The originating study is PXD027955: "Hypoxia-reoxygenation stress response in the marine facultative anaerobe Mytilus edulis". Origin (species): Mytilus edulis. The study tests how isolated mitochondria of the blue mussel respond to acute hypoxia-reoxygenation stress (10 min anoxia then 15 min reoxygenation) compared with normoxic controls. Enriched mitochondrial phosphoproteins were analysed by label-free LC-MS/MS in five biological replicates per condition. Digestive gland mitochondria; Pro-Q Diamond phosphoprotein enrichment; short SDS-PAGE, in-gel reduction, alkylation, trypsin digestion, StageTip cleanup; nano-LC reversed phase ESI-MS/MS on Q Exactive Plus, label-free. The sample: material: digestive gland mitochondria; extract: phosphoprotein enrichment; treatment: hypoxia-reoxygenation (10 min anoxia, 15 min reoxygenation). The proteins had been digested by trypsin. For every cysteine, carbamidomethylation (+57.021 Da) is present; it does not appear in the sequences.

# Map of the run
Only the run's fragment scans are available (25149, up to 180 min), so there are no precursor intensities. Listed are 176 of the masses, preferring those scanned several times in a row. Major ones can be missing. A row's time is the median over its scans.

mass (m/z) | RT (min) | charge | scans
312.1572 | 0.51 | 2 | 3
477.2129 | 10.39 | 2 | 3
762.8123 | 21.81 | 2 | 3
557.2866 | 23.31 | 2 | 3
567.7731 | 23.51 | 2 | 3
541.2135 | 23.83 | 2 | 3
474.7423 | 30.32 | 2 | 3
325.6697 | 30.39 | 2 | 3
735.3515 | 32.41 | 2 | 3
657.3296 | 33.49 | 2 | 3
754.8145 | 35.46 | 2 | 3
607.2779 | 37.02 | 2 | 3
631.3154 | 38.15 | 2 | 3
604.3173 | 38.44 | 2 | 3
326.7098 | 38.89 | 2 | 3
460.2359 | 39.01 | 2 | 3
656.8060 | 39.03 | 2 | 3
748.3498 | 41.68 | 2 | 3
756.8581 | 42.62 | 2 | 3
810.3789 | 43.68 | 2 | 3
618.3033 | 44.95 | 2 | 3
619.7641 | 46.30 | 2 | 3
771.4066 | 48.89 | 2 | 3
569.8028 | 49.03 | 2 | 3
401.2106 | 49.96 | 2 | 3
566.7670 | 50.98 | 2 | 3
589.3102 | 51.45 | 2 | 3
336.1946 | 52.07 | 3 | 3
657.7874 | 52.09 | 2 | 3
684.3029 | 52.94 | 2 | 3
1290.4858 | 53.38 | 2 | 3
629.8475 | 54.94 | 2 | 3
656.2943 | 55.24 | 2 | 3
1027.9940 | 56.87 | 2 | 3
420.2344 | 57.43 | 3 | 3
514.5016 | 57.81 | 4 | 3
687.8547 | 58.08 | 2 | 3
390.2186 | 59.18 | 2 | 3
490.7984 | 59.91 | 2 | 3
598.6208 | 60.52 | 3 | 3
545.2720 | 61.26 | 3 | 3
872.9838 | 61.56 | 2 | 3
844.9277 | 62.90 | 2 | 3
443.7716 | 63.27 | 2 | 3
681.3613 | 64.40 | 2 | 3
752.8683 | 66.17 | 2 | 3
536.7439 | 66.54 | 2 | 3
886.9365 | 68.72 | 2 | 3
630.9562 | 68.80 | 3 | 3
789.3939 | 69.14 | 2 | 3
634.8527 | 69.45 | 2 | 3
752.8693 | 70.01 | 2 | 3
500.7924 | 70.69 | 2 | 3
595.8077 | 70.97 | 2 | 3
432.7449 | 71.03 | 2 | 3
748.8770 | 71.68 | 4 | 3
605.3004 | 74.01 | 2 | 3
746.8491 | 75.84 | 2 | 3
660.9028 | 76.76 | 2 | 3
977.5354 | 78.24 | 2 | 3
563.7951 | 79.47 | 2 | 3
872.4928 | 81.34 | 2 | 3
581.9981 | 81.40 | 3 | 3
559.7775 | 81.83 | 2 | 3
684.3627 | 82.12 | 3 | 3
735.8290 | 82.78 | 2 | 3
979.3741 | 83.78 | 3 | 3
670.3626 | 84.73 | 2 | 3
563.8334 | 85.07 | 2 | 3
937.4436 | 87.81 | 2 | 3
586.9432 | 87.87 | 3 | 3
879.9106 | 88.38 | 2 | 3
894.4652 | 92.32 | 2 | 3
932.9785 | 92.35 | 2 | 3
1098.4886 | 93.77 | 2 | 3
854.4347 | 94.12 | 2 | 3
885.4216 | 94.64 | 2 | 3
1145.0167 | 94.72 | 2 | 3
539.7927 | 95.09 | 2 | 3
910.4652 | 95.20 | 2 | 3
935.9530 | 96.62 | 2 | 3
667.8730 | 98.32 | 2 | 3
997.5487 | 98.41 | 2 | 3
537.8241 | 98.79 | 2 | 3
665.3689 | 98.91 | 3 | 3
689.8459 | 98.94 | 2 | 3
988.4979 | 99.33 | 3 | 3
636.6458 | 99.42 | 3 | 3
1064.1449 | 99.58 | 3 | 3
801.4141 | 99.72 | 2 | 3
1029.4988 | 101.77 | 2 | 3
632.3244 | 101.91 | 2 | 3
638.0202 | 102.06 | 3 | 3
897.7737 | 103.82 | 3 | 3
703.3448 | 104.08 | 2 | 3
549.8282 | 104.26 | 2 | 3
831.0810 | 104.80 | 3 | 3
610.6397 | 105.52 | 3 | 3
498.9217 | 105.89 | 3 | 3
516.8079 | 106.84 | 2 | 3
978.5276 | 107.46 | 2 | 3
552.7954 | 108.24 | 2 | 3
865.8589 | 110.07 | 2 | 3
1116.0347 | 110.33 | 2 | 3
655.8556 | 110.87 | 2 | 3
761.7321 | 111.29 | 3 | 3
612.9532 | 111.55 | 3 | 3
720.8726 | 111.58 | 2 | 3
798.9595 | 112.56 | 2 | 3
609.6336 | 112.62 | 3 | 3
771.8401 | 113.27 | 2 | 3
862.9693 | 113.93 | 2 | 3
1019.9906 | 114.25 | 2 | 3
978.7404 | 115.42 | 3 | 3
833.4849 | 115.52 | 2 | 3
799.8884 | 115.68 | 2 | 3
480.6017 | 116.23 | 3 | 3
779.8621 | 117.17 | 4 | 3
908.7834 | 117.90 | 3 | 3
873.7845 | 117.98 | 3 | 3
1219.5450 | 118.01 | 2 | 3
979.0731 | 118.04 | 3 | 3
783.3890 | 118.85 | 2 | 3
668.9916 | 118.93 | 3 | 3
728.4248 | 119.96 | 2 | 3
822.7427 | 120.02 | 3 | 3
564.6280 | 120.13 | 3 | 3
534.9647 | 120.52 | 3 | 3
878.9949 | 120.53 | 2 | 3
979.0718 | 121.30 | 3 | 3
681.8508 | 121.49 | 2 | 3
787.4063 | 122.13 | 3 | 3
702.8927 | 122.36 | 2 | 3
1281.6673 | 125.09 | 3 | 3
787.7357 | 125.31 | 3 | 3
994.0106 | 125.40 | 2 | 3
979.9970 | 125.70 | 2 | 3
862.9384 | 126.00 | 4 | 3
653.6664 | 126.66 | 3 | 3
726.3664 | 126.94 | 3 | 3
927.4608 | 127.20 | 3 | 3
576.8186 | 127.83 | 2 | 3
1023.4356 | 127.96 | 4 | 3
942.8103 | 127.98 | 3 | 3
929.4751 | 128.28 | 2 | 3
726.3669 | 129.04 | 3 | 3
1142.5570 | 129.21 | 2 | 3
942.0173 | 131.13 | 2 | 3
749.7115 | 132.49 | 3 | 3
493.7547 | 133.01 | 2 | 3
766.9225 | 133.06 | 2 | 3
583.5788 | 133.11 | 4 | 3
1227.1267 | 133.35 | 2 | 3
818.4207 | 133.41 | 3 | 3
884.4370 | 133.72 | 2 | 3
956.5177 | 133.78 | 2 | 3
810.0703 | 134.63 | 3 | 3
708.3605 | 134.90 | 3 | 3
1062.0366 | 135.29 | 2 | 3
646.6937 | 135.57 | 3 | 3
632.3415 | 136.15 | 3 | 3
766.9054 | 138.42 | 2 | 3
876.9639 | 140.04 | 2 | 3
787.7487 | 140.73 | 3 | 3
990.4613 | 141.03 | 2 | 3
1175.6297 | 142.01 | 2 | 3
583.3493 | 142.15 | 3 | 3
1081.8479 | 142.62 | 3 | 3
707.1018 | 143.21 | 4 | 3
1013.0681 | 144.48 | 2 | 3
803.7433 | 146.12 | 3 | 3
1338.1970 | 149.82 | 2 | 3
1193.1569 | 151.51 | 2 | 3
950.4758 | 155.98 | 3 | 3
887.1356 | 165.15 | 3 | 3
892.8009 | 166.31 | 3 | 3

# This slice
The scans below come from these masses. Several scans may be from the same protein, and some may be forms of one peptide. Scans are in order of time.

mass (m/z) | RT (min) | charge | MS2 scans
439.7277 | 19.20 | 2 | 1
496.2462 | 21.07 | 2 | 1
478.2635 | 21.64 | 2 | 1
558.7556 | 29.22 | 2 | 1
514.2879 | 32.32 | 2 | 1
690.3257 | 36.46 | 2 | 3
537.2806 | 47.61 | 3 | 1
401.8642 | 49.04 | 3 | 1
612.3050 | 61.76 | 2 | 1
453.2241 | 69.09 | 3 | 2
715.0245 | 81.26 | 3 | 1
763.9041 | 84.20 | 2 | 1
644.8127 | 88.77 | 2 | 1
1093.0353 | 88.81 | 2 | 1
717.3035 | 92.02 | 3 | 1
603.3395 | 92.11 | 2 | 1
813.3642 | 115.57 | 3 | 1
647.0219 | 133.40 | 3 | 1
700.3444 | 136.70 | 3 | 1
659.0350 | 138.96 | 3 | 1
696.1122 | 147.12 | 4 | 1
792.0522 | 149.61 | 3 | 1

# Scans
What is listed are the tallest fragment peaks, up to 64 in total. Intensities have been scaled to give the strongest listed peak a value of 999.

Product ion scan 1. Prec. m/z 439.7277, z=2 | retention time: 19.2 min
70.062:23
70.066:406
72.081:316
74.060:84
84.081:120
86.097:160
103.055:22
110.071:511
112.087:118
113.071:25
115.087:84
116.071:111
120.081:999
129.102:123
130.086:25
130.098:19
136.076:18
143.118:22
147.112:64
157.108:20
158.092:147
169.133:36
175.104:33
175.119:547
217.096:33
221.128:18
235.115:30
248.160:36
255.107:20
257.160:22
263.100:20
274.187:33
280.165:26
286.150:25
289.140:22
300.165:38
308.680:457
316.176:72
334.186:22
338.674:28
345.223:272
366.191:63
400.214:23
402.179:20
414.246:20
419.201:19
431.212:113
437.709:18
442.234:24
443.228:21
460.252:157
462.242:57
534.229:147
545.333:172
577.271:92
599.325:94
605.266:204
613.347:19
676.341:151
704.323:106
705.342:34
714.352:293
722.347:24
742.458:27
Top hit: FDRDAVR 99%
Protein: F-ATPase delta subunit (MEDL_4735, A0A8S3Q2E4)
Peak labels:
| m/z | ion |
|---|---|
| 175.12 | y1 +R |
| 274.19 | y2 +V |
| 345.22 | y3 +A |
| 460.25 | y4 +D |
| 308.68 | y5^2 +R |
| 366.19 | y6^2 +D |
| 263.10 | b2 +FD |
| 419.20 | b3 +R |
| 534.23 | b4 +D |
| 605.27 | b5 +A |
| 704.32 | b6 +V |
| 157.11 | y1-H2O |
| 158.09 | y1-NH3 |
| 257.16 | y2-NH3 |
| 442.23 | y4-H2O |
| 443.23 | y4-NH3 |
| 599.33 | y5-NH3 |
| 300.17 | y5-NH3^2 |
| 714.35 | y6-NH3 |
| 402.18 | b3-NH3 |
| 577.27 | a5 |
| 676.34 | a6 |
| 431.21 | p-NH3^2 |
| 72.08 | V immonium |
| 112.09 | R-NH3 immonium |
| 120.08 | F immonium |

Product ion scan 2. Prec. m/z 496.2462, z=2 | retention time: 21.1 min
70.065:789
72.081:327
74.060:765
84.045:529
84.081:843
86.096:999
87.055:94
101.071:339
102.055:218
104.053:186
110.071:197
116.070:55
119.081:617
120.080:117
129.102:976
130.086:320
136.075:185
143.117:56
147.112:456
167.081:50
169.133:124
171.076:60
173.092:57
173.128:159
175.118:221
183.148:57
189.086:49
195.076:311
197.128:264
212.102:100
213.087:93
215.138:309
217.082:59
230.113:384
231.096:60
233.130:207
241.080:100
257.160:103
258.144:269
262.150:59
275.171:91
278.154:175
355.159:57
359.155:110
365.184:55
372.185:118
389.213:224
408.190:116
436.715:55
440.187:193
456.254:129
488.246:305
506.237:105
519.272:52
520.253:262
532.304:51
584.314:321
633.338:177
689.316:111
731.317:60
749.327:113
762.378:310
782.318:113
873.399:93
Top hit: TQELMNQK 99%
Protein: TLDc domain-containing protein (MEDL_64885, A0A8S3V5Q3)
Peak labels:
| m/z | ion |
|---|---|
| 147.11 | y1 +K |
| 275.17 | y2 +Q |
| 389.21 | y3 +N |
| 520.25 | y4 +M |
| 633.34 | y5 +L |
| 762.38 | y6 +E |
| 230.11 | b2 +TQ |
| 359.16 | b3 +E |
| 129.10 | y1-H2O |
| 130.09 | y1-NH3 |
| 257.16 | y2-H2O |
| 258.14 | y2-NH3 |
| 372.19 | y3-NH3 |
| 436.72 | y7-H2O^2 |
| 212.10 | b2-H2O |
| 213.09 | b2-NH3 |
| 74.06 | a1 |
| 84.05 | E-H2O immonium |
| 84.08 | K-NH3 immonium |
| 86.10 | L/I immonium |
| 87.06 | N immonium |
| 101.07 | Q immonium |
| 102.06 | E immonium |
| 104.05 | M immonium |

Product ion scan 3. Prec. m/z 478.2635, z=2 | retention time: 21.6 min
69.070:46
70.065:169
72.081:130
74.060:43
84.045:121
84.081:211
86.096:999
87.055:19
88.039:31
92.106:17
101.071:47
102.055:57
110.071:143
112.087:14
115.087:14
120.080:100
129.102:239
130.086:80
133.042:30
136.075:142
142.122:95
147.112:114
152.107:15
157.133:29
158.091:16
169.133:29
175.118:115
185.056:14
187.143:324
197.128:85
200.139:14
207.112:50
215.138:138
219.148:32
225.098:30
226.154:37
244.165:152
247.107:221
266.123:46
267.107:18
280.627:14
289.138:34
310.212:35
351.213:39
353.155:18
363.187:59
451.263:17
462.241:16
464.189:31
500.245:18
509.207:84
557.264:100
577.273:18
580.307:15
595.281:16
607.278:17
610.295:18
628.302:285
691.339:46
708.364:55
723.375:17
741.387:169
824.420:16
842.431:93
Top hit: ITIAGHSEK 99%
Protein: PpnK (MEDL_37389, A0A8S3SZP5)
Peak labels:
| m/z | ion |
|---|---|
| 147.11 | y1 +K |
| 363.19 | y3 +SE |
| 500.25 | y4 +H |
| 557.26 | y5 +G |
| 628.30 | y6 +A |
| 741.39 | y7 +I |
| 842.43 | y8 +T |
| 215.14 | b2 +IT |
| 129.10 | y1-H2O |
| 130.09 | y1-NH3 |
| 610.30 | y6-H2O |
| 723.38 | y7-H2O |
| 824.42 | y8-H2O |
| 197.13 | b2-H2O |
| 310.21 | b3-H2O |
| 187.14 | a2 |
| 225.10 | internal HS |
| 266.12 | internal AGH |
| 353.16 | internal AGHS |
| 74.06 | T immonium |
| 84.05 | E-H2O immonium |
| 84.08 | K-NH3 immonium |
| 86.10 | L/I immonium |
| 102.06 | E immonium |
| 110.07 | H immonium |

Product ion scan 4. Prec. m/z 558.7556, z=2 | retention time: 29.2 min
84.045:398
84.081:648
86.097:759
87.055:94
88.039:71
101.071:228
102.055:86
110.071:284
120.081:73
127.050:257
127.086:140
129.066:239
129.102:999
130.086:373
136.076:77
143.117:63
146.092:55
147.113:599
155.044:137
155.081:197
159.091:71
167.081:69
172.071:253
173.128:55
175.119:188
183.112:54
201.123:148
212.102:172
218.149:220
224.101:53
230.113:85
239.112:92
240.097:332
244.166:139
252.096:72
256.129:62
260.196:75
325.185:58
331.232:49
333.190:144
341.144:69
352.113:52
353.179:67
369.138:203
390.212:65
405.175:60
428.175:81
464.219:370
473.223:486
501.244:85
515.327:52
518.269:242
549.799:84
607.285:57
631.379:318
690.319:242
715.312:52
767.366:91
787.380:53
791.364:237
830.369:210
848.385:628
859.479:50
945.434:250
Top hit: GNPGTGDQGWK 99%
Protein: RNA helicase (MEDL_554, A0A8S3PNU5)
Peak labels:
| m/z | ion |
|---|---|
| 147.11 | y1 +K |
| 333.19 | y2 +W |
| 390.21 | y3 +G |
| 518.27 | y4 +Q |
| 690.32 | y6 +GD |
| 791.36 | y7 +T |
| 848.39 | y8 +G |
| 945.43 | y9 +P |
| 473.22 | y9^2 |
| 172.07 | b2 +GN |
| 129.10 | y1-H2O |
| 130.09 | y1-NH3 |
| 501.24 | y4-NH3 |
| 830.37 | y8-H2O |
| 464.22 | y9-H2O^2 |
| 155.04 | b2-NH3 |
| 252.10 | b3-NH3 |
| 256.13 | internal PGT |
| 428.18 | internal PGTGD |
| 84.05 | Q-NH3 immonium |
| 84.08 | K-NH3 immonium |
| 87.06 | N immonium |
| 88.04 | D immonium |
| 101.07 | Q immonium |
| 159.09 | W immonium |

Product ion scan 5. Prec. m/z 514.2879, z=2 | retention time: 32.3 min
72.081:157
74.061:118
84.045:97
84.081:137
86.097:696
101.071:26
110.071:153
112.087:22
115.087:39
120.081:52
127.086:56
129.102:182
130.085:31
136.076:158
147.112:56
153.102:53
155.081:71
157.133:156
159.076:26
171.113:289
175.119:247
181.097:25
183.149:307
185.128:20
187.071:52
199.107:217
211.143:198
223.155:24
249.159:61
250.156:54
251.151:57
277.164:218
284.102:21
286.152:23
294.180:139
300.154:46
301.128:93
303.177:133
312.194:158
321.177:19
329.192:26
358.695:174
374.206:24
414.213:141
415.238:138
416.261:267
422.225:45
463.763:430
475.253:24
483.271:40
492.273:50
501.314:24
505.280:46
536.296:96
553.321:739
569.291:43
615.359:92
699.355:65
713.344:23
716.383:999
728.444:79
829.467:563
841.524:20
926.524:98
Top hit: TPLYHIQR 99%
Protein: ZP domain-containing protein (MEDL_58020, A0A8S3UXV2)
Peak labels:
| m/z | ion |
|---|---|
| 175.12 | y1 +R |
| 303.18 | y2 +Q |
| 416.26 | y3 +I |
| 553.32 | y4 +H |
| 277.16 | y4^2 |
| 716.38 | y5 +Y |
| 358.70 | y5^2 |
| 829.47 | y6 +L |
| 415.24 | y6^2 |
| 926.52 | y7 +P |
| 463.76 | y7^2 |
| 199.11 | b2 +TP |
| 312.19 | b3 +L |
| 475.25 | b4 +Y |
| 286.15 | y2-NH3 |
| 536.30 | y4-NH3 |
| 699.36 | y5-NH3 |
| 181.10 | b2-H2O |
| 294.18 | b3-H2O |
| 74.06 | a1 |
| 171.11 | a2 |
| 505.28 | p-H2O^2 |
| 183.15 | internal PL-CO |
| 211.14 | internal PL |
| 223.16 | internal HI-CO |
| 251.15 | internal HI |
| 301.13 | internal YH |
| 374.21 | internal PLY |
| 414.21 | internal LYH |
| 84.05 | Q-NH3 immonium |
| 86.10 | L/I immonium |
| 101.07 | Q immonium |
| 110.07 | H immonium |
| 112.09 | R-NH3 immonium |
| 136.08 | Y immonium |

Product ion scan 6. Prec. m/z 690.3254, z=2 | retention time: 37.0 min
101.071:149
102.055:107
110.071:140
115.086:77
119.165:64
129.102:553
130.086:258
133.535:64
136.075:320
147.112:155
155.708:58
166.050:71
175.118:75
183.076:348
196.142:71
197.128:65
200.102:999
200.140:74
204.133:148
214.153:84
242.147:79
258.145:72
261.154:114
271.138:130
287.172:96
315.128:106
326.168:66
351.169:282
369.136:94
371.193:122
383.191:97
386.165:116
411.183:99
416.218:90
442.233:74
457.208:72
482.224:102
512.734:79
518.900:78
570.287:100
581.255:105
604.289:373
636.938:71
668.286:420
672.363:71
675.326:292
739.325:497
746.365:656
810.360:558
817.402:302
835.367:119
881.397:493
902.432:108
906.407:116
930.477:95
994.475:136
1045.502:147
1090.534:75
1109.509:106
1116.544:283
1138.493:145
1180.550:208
Top hit: AQADLAAASTEM(+15.99)GK 99%
Protein: F-ATPase delta subunit (MEDL_4735, A0A8S3Q2E4)
Peak labels:
| m/z | ion |
|---|---|
| 147.11 | y1 +K |
| 204.13 | y2 +G |
| 351.17 | y3 +M(+15.99) |
| 581.26 | y5 +TE |
| 668.29 | y6 +S |
| 739.33 | y7 +A |
| 810.36 | y8 +A |
| 881.40 | y9 +A |
| 994.48 | y10 +L |
| 1109.51 | y11 +D |
| 1180.55 | y12 +A |
| 200.10 | b2 +AQ |
| 271.14 | b3 +A |
| 386.17 | b4 +D |
| 570.29 | b6 +LA |
| 129.10 | y1-H2O |
| 130.09 | y1-NH3 |
| 287.17 | y3-CH4SO |
| 604.29 | y6-CH4SO |
| 675.33 | y7-CH4SO |
| 746.37 | y8-CH4SO |
| 817.40 | y9-CH4SO |
| 1116.54 | y12-CH4SO |
| 183.08 | b2-NH3 |
| 369.14 | b4-NH3 |
| 482.22 | b5-NH3 |
| 315.13 | internal QAD |
| 371.19 | internal ADLA |
| 101.07 | Q immonium |
| 102.06 | E immonium |

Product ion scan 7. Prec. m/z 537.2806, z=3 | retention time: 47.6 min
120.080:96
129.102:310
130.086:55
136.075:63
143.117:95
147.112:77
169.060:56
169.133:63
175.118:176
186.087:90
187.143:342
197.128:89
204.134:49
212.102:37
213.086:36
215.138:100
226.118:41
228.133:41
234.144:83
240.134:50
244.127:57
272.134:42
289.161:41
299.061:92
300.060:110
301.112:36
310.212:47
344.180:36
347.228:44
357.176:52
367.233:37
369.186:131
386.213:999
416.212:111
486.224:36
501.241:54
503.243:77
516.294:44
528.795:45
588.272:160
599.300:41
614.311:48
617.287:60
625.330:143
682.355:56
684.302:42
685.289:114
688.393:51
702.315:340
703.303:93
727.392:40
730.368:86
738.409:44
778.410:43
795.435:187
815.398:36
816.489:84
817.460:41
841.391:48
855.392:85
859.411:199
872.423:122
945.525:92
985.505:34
Top hit: GQDKPVIGLNSDPNR 99%
Protein: PpnK (MEDL_37389, A0A8S3SZP5)
Peak labels:
| m/z | ion |
|---|---|
| 175.12 | y1 +R |
| 289.16 | y2 +N |
| 386.21 | y3 +P |
| 501.24 | y4 +D |
| 588.27 | y5 +S |
| 702.32 | y6 +N |
| 815.40 | y7 +L |
| 872.42 | y8 +G |
| 985.51 | y9 +I |
| 186.09 | b2 +GQ |
| 301.11 | b3 +D |
| 625.33 | b6 +KPV |
| 738.41 | b7 +I |
| 795.44 | b8 +G |
| 272.13 | y2-NH3 |
| 369.19 | y3-NH3 |
| 684.30 | y6-H2O |
| 685.29 | y6-NH3 |
| 855.39 | y8-NH3 |
| 169.06 | b2-NH3 |
| 778.41 | b8-NH3 |
| 169.13 | internal PV-CO |
| 197.13 | internal PV |
| 212.10 | internal PN |
| 213.09 | internal DP |
| 228.13 | internal LN |
| 244.13 | internal DK |
| 310.21 | internal PVI |
| 367.23 | internal PVIG |

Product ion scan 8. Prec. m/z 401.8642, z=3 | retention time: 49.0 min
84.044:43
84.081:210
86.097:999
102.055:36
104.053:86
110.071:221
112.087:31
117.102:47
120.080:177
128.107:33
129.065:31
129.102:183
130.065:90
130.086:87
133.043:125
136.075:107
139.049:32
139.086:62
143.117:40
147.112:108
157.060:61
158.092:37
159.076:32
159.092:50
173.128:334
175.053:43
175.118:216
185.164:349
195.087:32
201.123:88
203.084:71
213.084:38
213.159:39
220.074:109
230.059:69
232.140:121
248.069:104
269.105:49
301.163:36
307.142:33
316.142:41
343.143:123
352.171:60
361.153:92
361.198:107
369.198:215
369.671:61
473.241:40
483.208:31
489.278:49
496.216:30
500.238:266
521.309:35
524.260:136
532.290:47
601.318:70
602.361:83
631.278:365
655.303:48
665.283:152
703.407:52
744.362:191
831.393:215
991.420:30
Top hit: LVCSLMMHGR 99%
Protein: RP-S5e (MEDL_35216, A0A8S3STG6)
Peak labels:
| m/z | ion |
|---|---|
| 175.12 | y1 +R |
| 232.14 | y2 +G |
| 369.20 | y3 +H |
| 500.24 | y4 +M |
| 631.28 | y5 +M |
| 316.14 | y5^2 |
| 744.36 | y6 +L |
| 831.39 | y7 +S |
| 991.42 | y8 +C |
| 496.22 | y8^2 |
| 213.16 | b2 +LV |
| 158.09 | y1-NH3 |
| 352.17 | y3-NH3 |
| 483.21 | y4-NH3 |
| 185.16 | a2 |
| 173.13 | internal SL-CO |
| 195.09 | internal HG |
| 201.12 | internal SL |
| 220.07 | internal CS-CO |
| 230.06 | internal CS-H2O |
| 248.07 | internal CS |
| 269.11 | internal MH |
| 343.14 | internal CSL-H2O |
| 361.15 | internal CSL |
| 86.10 | L/I immonium |
| 104.05 | M immonium |
| 110.07 | H immonium |
| 112.09 | R-NH3 immonium |
| 133.04 | C(cam) immonium |

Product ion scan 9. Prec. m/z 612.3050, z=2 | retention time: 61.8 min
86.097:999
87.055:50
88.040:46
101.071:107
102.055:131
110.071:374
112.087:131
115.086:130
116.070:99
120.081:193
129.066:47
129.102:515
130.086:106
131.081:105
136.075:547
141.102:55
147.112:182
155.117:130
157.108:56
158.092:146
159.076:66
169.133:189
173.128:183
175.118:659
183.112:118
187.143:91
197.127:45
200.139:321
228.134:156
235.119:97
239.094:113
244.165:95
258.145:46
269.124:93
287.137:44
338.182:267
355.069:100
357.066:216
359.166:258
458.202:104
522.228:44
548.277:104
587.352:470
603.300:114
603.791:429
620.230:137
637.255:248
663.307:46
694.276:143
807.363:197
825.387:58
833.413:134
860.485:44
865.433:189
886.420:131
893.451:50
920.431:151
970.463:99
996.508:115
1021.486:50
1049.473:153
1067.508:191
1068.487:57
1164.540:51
Top hit: RSDYDGLLER 99%
Protein: PpnK (MEDL_37389, A0A8S3SZP5)
Peak labels:
| m/z | ion |
|---|---|
| 175.12 | y1 +R |
| 587.35 | y5 |
| 865.43 | y7 +YD |
| 1067.51 | y9 +SD |
| 359.17 | b3 +RSD |
| 522.23 | b4 +Y |
| 637.26 | b5 +D |
| 694.28 | b6 +G |
| 807.36 | b7 +L |
| 920.43 | b8 +L |
| 1049.47 | b9 +E |
| 157.11 | y1-H2O |
| 158.09 | y1-NH3 |
| 287.14 | y2-NH3 |
| 620.23 | b5-NH3 |
| 1021.49 | a9 |
| 603.30 | p-H2O^2 |
| 603.79 | p-NH3^2 |
| 86.10 | L/I immonium |
| 88.04 | D immonium |
| 102.06 | E immonium |
| 112.09 | R-NH3 immonium |
| 136.08 | Y immonium |

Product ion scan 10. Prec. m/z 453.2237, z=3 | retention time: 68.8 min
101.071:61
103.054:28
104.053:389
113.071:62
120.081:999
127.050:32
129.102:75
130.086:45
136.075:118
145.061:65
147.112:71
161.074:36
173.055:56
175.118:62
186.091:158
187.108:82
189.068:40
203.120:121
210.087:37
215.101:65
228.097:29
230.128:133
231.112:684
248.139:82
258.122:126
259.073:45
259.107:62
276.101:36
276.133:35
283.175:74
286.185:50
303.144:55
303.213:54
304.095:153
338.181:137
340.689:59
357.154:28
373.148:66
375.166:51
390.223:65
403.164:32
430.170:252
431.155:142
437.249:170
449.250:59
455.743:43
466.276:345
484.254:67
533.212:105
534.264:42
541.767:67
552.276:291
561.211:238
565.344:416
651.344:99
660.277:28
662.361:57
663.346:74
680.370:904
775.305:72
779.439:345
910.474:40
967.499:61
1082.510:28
Top hit: unidentified

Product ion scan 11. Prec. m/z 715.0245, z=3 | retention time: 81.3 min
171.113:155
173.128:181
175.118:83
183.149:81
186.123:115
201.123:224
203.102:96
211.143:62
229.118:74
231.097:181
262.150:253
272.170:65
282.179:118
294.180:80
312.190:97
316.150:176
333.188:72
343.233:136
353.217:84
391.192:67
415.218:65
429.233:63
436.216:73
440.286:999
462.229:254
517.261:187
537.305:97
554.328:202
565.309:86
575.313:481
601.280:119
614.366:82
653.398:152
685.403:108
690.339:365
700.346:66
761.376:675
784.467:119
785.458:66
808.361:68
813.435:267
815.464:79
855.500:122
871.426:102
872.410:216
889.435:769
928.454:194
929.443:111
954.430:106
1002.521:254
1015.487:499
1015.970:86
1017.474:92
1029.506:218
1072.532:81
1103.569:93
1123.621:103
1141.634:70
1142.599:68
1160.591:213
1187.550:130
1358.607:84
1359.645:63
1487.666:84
Top hit: ISIDVKEDEVSDCVNPPVK 99%
Protein: Immunoglobulin subtype domain-containing protein (MEDL_15729, A0A8S3QXD6)
Peak labels:
| m/z | ion |
|---|---|
| 343.23 | y3 +PVK |
| 440.29 | y4 +P |
| 554.33 | y5 +N |
| 653.40 | y6 +V |
| 813.44 | y7 +C |
| 928.45 | y8 +D |
| 1015.49 | y9 +S |
| 1487.67 | y13 |
| 201.12 | b2 +IS |
| 429.23 | b4 +ID |
| 1029.51 | b9 |
| 537.31 | y5-NH3 |
| 173.13 | a2 |
| 294.18 | internal PPV |
| 316.15 | internal SID |
| 415.22 | internal SIDV |

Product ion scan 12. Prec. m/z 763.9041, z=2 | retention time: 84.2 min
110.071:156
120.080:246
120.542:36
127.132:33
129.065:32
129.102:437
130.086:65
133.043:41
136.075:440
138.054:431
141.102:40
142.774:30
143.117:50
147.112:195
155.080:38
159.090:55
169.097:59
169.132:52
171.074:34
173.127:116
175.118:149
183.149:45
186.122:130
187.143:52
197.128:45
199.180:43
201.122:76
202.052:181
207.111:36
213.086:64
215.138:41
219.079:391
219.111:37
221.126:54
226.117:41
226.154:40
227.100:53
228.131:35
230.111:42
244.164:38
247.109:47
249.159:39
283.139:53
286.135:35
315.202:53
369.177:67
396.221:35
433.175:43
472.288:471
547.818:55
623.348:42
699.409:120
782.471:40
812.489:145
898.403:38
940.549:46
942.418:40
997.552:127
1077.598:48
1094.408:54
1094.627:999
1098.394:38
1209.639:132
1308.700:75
Top hit: AM(+15.99)VDPGQINIPISR 99%
Protein: Uncharacterized protein (MEDL_40142, A0A8S3SZ90)
Peak labels:
| m/z | ion |
|---|---|
| 175.12 | y1 +R |
| 472.29 | y4 +PIS |
| 699.41 | y6 +NI |
| 812.49 | y7 +I |
| 940.55 | y8 +Q |
| 1094.63 | y10 +PG |
| 547.82 | y10^2 |
| 1209.64 | y11 +D |
| 1308.70 | y12 +V |
| 219.08 | b2 +AM(+15.99) |
| 433.18 | b4 +VD |
| 942.42 | b9 |
| 1077.60 | y10-NH3 |
| 155.08 | b2-CH4SO |
| 369.18 | b4-CH4SO |
| 283.14 | internal PGQ |
| 396.22 | internal PGQI |
| 623.35 | internal PGQINI |

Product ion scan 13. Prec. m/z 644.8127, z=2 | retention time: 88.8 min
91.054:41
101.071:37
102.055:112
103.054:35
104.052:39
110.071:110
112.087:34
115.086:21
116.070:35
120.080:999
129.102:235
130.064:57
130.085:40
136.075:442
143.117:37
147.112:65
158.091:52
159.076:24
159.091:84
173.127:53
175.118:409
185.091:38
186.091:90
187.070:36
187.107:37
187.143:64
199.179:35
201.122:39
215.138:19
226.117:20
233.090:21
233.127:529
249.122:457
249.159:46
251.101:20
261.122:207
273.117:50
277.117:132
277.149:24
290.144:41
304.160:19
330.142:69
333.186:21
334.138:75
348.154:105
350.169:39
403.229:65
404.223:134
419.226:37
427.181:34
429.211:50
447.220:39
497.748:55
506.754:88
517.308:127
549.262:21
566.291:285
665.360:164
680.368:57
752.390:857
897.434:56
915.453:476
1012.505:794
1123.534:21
Top hit: FEPYSVYIDR 99%
Protein: G-protein coupled receptors family 1 profile domain-containing protein (MEDL_2221, A0A8S3PSD7)
Peak labels:
| m/z | ion |
|---|---|
| 175.12 | y1 +R |
| 290.14 | y2 +D |
| 403.23 | y3 +I |
| 566.29 | y4 +Y |
| 665.36 | y5 +V |
| 333.19 | y5^2 |
| 752.39 | y6 +S |
| 915.45 | y7 +Y |
| 1012.51 | y8 +P |
| 506.75 | y8^2 |
| 277.12 | b2 +FE |
| 158.09 | y1-NH3 |
| 273.12 | y2-NH3 |
| 549.26 | y4-NH3 |
| 897.43 | y7-H2O |
| 497.75 | y8-H2O^2 |
| 1123.53 | y9-H2O |
| 249.12 | a2 |
| 187.11 | internal SV |
| 233.09 | internal YS-H2O |
| 233.13 | internal PY-CO |
| 251.10 | internal YS |
| 261.12 | internal PY |
| 330.14 | internal PYS-H2O |
| 348.15 | internal PYS |
| 350.17 | internal YSV |
| 447.22 | internal PYSV |
| 102.06 | E immonium |
| 112.09 | R-NH3 immonium |
| 120.08 | F immonium |
| 136.08 | Y immonium |

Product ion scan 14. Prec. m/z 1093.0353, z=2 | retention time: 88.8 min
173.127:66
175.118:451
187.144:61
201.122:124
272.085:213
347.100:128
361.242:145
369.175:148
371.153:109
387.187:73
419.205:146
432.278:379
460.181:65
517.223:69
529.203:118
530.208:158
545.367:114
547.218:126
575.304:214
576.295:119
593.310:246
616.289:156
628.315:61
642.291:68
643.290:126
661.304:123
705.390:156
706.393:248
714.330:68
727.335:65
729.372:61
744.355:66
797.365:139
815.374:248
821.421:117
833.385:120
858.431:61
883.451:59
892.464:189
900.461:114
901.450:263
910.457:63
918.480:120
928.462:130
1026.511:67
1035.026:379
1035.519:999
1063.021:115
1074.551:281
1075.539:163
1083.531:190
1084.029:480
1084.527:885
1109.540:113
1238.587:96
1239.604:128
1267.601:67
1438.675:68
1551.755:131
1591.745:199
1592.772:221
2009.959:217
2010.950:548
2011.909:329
Top hit: DSSVQVLAEEAHPIDRFDR at M+1 99%
Protein: F-ATPase delta subunit (MEDL_4735, A0A8S3Q2E4)
Peak labels:
| m/z | ion |
|---|---|
| 175.12 | y1 +R |
| 593.31 | y4 +RFD |
| 821.42 | y6 +ID |
| 918.48 | y7 +P |
| 628.32 | y10^2 +EAH |
| 1035.03 | y18^2 |
| 517.22 | b5 |
| 616.29 | b6 +V |
| 729.37 | b7 +L |
| 1591.75 | b15 |
| 2009.96 | b18 +RFD |
| 419.21 | y3-H2O |
| 575.30 | y4-H2O |
| 576.30 | y4-NH3 |
| 900.46 | y7-H2O |
| 901.45 | y7-NH3 |
| 1109.54 | y9-NH3 |
| 1238.59 | y10-NH3 |
| 1438.68 | y12-NH3 |
| 1551.76 | y13-NH3 |
| 1026.51 | y18-NH3^2 |
| 272.09 | b3-H2O |
| 371.15 | b4-H2O |
| 1083.53 | p-H2O^2 |
| 1084.03 | p-NH3^2 |
| 1035.52 | y18^2 iso1 |
| 1084.53 | p-NH3^2 iso1 |
| 2010.95 | b18 iso1 |

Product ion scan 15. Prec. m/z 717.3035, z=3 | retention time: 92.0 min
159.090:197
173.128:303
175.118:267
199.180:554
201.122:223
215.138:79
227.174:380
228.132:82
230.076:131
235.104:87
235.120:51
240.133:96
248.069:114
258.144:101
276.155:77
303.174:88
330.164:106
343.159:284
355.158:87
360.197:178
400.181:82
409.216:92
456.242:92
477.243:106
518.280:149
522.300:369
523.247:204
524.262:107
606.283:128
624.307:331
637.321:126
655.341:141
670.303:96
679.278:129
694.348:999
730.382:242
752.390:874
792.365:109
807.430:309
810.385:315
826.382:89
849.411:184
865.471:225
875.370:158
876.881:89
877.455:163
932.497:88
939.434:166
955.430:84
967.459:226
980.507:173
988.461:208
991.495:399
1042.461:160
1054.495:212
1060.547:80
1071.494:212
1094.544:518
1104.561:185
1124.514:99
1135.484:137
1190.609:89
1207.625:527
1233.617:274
Top hit: EKDVESCSCSCIGDLFSR at M+1 99%
Protein: Immunoglobulin subtype domain-containing protein (MEDL_15729, A0A8S3QXD6)
Peak labels:
| m/z | ion |
|---|---|
| 175.12 | y1 +R |
| 409.22 | y3 +FS |
| 522.30 | y4 +L |
| 637.32 | y5 +D |
| 694.35 | y6 +G |
| 807.43 | y7 +I |
| 967.46 | y8 +C |
| 1054.50 | y9 +S |
| 258.14 | b2 +EK |
| 240.13 | b2-H2O |
| 355.16 | b3-H2O |
| 670.30 | b6-H2O |

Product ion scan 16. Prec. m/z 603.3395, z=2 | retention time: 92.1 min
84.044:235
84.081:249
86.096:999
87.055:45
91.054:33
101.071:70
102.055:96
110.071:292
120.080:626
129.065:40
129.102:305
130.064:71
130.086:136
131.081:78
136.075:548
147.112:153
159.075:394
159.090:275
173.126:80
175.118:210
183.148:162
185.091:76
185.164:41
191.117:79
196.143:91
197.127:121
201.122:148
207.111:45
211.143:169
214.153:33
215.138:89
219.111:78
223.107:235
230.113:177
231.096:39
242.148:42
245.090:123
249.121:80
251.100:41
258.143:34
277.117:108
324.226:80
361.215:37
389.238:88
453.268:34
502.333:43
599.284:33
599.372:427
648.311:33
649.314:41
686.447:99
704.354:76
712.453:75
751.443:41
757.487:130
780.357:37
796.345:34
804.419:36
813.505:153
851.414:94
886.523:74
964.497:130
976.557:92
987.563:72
Top hit: TGAYTIPILEK 99%
Protein: RNA helicase (MEDL_554, A0A8S3PNU5)
Peak labels:
| m/z | ion |
|---|---|
| 147.11 | y1 +K |
| 389.24 | y3 +LE |
| 599.37 | y5 +PI |
| 712.45 | y6 +I |
| 813.51 | y7 +T |
| 976.56 | y8 +Y |
| 159.08 | b2 +TG |
| 230.11 | b3 +A |
| 704.35 | b7 |
| 129.10 | y1-H2O |
| 130.09 | y1-NH3 |
| 258.14 | y2-H2O |
| 131.08 | a2 |
| 324.23 | internal IPI |
| 453.27 | internal PILE |
| 84.04 | E-H2O immonium |
| 84.08 | K-NH3 immonium |
| 86.10 | L/I immonium |
| 102.06 | E immonium |
| 136.08 | Y immonium |

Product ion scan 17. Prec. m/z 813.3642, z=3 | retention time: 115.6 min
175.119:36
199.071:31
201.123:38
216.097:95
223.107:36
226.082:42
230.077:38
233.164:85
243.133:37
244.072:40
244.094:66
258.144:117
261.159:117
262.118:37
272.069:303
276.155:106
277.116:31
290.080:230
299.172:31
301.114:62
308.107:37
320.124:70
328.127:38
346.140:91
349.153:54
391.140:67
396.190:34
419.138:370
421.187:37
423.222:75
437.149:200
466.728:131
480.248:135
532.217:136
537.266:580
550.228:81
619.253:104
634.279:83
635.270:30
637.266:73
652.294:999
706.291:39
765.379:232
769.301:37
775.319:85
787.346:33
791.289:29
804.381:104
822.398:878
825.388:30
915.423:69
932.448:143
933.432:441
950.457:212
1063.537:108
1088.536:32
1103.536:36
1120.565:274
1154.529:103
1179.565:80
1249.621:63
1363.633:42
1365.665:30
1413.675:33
Top hit: ECFLSSYSTNEGLQGLDGGFEK 99%
Protein: ATP8 (F8R4Z3)
Peak labels:
| m/z | ion |
|---|---|
| 276.16 | y2 +EK |
| 423.22 | y3 +F |
| 480.25 | y4 +G |
| 537.27 | y5 +G |
| 652.29 | y6 +D |
| 765.38 | y7 +L |
| 822.40 | y8 +G |
| 950.46 | y9 +Q |
| 1063.54 | y10 +L |
| 1120.57 | y11 +G |
| 1249.62 | y12 +E |
| 1363.63 | y13 +N |
| 290.08 | b2 +EC |
| 437.15 | b3 +F |
| 550.23 | b4 +L |
| 637.27 | b5 +S |
| 258.14 | y2-H2O |
| 634.28 | y6-H2O |
| 635.27 | y6-NH3 |
| 804.38 | y8-H2O |
| 932.45 | y9-H2O |
| 933.43 | y9-NH3 |
| 466.73 | y9-H2O^2 |
| 1103.54 | y11-NH3 |
| 272.07 | b2-H2O |
| 419.14 | b3-H2O |
| 532.22 | b4-H2O |
| 619.25 | b5-H2O |
| 706.29 | b6-H2O |
| 201.12 | internal LS |
| 216.10 | internal TN |
| 226.08 | internal NE-H2O |
| 230.08 | internal DGG |
| 233.16 | internal FL-CO |
| 244.09 | internal NE |
| 261.16 | internal FL |
| 262.12 | internal GGF |
| 277.12 | internal FE |
| 299.17 | internal GLQ |
| 301.11 | internal NEG |
| 308.11 | internal CF |
| 421.19 | internal CFL |

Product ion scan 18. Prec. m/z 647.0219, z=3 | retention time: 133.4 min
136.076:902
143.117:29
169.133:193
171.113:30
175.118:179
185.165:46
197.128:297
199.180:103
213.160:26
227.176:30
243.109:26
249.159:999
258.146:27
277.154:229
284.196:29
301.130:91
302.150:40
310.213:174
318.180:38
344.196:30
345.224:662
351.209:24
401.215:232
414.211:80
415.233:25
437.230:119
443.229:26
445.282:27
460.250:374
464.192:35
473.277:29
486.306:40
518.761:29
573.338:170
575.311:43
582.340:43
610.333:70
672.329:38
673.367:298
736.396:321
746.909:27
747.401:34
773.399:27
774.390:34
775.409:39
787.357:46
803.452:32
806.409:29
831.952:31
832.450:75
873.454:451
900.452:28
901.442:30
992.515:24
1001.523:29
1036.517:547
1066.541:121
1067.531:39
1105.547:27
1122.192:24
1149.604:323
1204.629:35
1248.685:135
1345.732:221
Top hit: none found

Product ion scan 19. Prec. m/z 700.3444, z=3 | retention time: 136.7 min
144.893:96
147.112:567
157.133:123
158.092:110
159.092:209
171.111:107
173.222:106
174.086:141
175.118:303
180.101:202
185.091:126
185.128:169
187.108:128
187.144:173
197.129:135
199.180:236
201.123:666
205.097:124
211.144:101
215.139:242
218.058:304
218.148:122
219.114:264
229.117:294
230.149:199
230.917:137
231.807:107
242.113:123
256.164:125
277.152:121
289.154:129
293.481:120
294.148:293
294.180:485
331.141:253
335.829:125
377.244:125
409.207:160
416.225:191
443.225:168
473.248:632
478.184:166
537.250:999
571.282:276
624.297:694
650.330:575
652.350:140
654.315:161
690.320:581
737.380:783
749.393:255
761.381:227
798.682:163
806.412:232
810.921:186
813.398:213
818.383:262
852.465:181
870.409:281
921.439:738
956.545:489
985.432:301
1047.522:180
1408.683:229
Top hit: CGIM(+15.99)VLDEADKLLSQDFK at M+1 99%
Protein: RNA helicase (MEDL_554, A0A8S3PNU5)
Peak labels:
| m/z | ion |
|---|---|
| 147.11 | y1 +K |
| 294.18 | y2 +F |
| 409.21 | y3 +D |
| 624.30 | y5 +SQ |
| 737.38 | y6 +L |
| 1408.68 | y12 |
| 761.38 | y13^2 +L |
| 810.92 | y14^2 +V |
| 218.06 | b2 +CG |
| 331.14 | b3 +I |
| 478.18 | b4 +M(+15.99) |
| 690.32 | b6 +VL |
| 277.15 | y2-NH3 |

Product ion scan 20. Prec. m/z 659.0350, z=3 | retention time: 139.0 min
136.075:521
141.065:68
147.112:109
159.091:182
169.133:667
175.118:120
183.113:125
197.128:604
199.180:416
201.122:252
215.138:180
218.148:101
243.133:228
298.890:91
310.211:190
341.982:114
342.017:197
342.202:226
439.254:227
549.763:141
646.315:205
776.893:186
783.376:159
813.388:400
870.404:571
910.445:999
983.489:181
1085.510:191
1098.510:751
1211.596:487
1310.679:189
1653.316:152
Top hit: LLPVLEVIDISHNDLER 99%
Protein: Serine/threonine-protein kinase 11-interacting protein (MEDL_1428, A0A8S3PQW2)
Peak labels:
| m/z | ion |
|---|---|
| 175.12 | y1 +R |
| 646.32 | y5 |
| 783.38 | y6 +H |
| 870.40 | y7 +S |
| 983.49 | y8 +I |
| 1098.51 | y9 +D |
| 549.76 | y9^2 |
| 1211.60 | y10 +I |
| 1310.68 | y11 +V |
| 776.89 | y13^2 +LE |
| 199.18 | a2 |
| 310.21 | internal LPV |
| 342.20 | internal VLE |
| 439.25 | internal PVLE |

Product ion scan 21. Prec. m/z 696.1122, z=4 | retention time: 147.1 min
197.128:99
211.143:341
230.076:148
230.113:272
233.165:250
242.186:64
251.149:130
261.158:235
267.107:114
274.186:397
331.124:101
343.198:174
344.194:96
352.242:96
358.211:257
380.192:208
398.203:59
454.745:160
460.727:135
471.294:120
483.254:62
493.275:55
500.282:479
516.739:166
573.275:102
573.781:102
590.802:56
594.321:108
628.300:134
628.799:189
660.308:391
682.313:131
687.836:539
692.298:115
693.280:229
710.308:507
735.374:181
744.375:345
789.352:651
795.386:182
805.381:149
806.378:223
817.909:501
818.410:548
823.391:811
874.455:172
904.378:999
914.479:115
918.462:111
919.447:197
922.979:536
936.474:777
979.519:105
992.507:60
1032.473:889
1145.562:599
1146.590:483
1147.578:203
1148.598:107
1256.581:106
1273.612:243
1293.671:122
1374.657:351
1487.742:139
Top hit: no confident match

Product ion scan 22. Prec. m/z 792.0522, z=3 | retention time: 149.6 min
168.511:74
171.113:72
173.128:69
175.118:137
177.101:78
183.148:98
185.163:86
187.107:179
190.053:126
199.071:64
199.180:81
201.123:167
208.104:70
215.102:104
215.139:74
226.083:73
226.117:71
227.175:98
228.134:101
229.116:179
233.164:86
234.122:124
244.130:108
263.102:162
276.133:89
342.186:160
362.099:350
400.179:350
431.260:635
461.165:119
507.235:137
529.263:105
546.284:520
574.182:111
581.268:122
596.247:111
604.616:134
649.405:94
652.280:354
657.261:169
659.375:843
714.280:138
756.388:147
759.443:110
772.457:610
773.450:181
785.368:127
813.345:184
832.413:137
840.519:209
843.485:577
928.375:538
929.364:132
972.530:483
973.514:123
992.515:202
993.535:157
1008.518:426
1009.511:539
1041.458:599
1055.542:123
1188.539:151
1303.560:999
Top hit: GFEDAHGVDLFDVEAILDGNIK 90%
Protein: TLDc domain-containing protein (MEDL_64885, A0A8S3V5Q3)
Peak labels:
| m/z | ion |
|---|---|
| 431.26 | y4 |
| 546.28 | y5 +D |
| 659.38 | y6 +L |
| 772.46 | y7 +I |
| 843.49 | y8 +A |
| 972.53 | y9 +E |
| 657.26 | b6 |
| 714.28 | b7 +G |
| 813.35 | b8 +V |
| 928.38 | b9 +D |
| 1041.46 | b10 +L |
| 1188.54 | b11 +F |
| 1303.56 | b12 +D |
| 652.28 | b12^2 |
| 529.26 | y5-NH3 |
| 177.10 | a2 |
| 187.11 | internal VD-CO |
| 199.18 | internal IL-CO |
| 201.12 | internal DL-CO |
| 215.10 | internal VD |
| 227.18 | internal IL |
| 228.13 | internal NI |
| 229.12 | internal DL |
| 263.10 | internal FD |
| 400.18 | internal LDGN |

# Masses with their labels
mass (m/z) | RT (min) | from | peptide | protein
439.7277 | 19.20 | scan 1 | FDRDAVR | F-ATPase delta subunit (A0A8S3Q2E4)
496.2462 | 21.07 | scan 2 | TQELMNQK | TLDc domain-containing protein (A0A8S3V5Q3)
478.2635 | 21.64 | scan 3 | ITIAGHSEK | PpnK (A0A8S3SZP5)
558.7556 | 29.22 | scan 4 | GNPGTGDQGWK | RNA helicase (A0A8S3PNU5)
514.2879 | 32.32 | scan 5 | TPLYHIQR | ZP domain-containing protein (A0A8S3UXV2)
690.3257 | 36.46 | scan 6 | AQADLAAASTEM(+15.99)GK | F-ATPase delta subunit (A0A8S3Q2E4)
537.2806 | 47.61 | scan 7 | GQDKPVIGLNSDPNR | PpnK (A0A8S3SZP5)
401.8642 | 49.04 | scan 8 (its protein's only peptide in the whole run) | LVCSLMMHGR | RP-S5e (A0A8S3STG6) (rests on one peptide)
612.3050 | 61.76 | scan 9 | RSDYDGLLER | PpnK (A0A8S3SZP5)
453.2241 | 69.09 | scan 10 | unassigned | -
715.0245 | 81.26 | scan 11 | ISIDVKEDEVSDCVNPPVK | Immunoglobulin subtype domain-containing protein (A0A8S3QXD6)
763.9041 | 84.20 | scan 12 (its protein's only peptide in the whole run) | AM(+15.99)VDPGQINIPISR | Uncharacterized protein (A0A8S3SZ90) (rests on one peptide)
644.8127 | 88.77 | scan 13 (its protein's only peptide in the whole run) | FEPYSVYIDR | G-protein coupled receptors family 1 profile domain-containing protein (A0A8S3PSD7) (rests on one peptide)
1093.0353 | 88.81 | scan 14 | DSSVQVLAEEAHPIDRFDR at M+1 | F-ATPase delta subunit (A0A8S3Q2E4)
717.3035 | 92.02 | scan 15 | EKDVESCSCSCIGDLFSR at M+1 | Immunoglobulin subtype domain-containing protein (A0A8S3QXD6)
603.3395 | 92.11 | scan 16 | TGAYTIPILEK | RNA helicase (A0A8S3PNU5)
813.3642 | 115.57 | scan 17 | ECFLSSYSTNEGLQGLDGGFEK | ATP8 (F8R4Z3)
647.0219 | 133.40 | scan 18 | unassigned | -
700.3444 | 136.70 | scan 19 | CGIM(+15.99)VLDEADKLLSQDFK at M+1 | RNA helicase (A0A8S3PNU5)
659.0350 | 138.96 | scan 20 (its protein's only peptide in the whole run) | LLPVLEVIDISHNDLER | Serine/threonine-protein kinase 11-interacting protein (A0A8S3PQW2) (rests on one peptide)
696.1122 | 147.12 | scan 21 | unassigned | -
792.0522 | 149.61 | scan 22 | GFEDAHGVDLFDVEAILDGNIK | TLDc domain-containing protein (A0A8S3V5Q3)

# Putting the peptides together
- Scans 1, 6 and 14: 3 peptides of F-ATPase delta subunit (MEDL_4735, A0A8S3Q2E4). These scans cover residues 104-126 and 132-145 of its 163 residues.
- Scans 2 and 22: 2 peptides of TLDc domain-containing protein (MEDL_64885, A0A8S3V5Q3). These scans cover residues 278-299 and 355-362 of its 469 residues.
- Scans 3, 7 and 9: 3 peptides of PpnK (MEDL_37389, A0A8S3SZP5). These scans cover residues 75-84, 143-157 and 196-204 of its 419 residues.
- Scans 4, 16 and 19: 3 peptides of RNA helicase (MEDL_554, A0A8S3PNU5). These scans cover residues 23-33, 107-117 and 199-216 of its 443 residues.
- Scans 11 and 15: 2 peptides of Immunoglobulin subtype domain-containing protein (MEDL_15729, A0A8S3QXD6). These scans cover residues 23-41 and 177-194 of its 272 residues.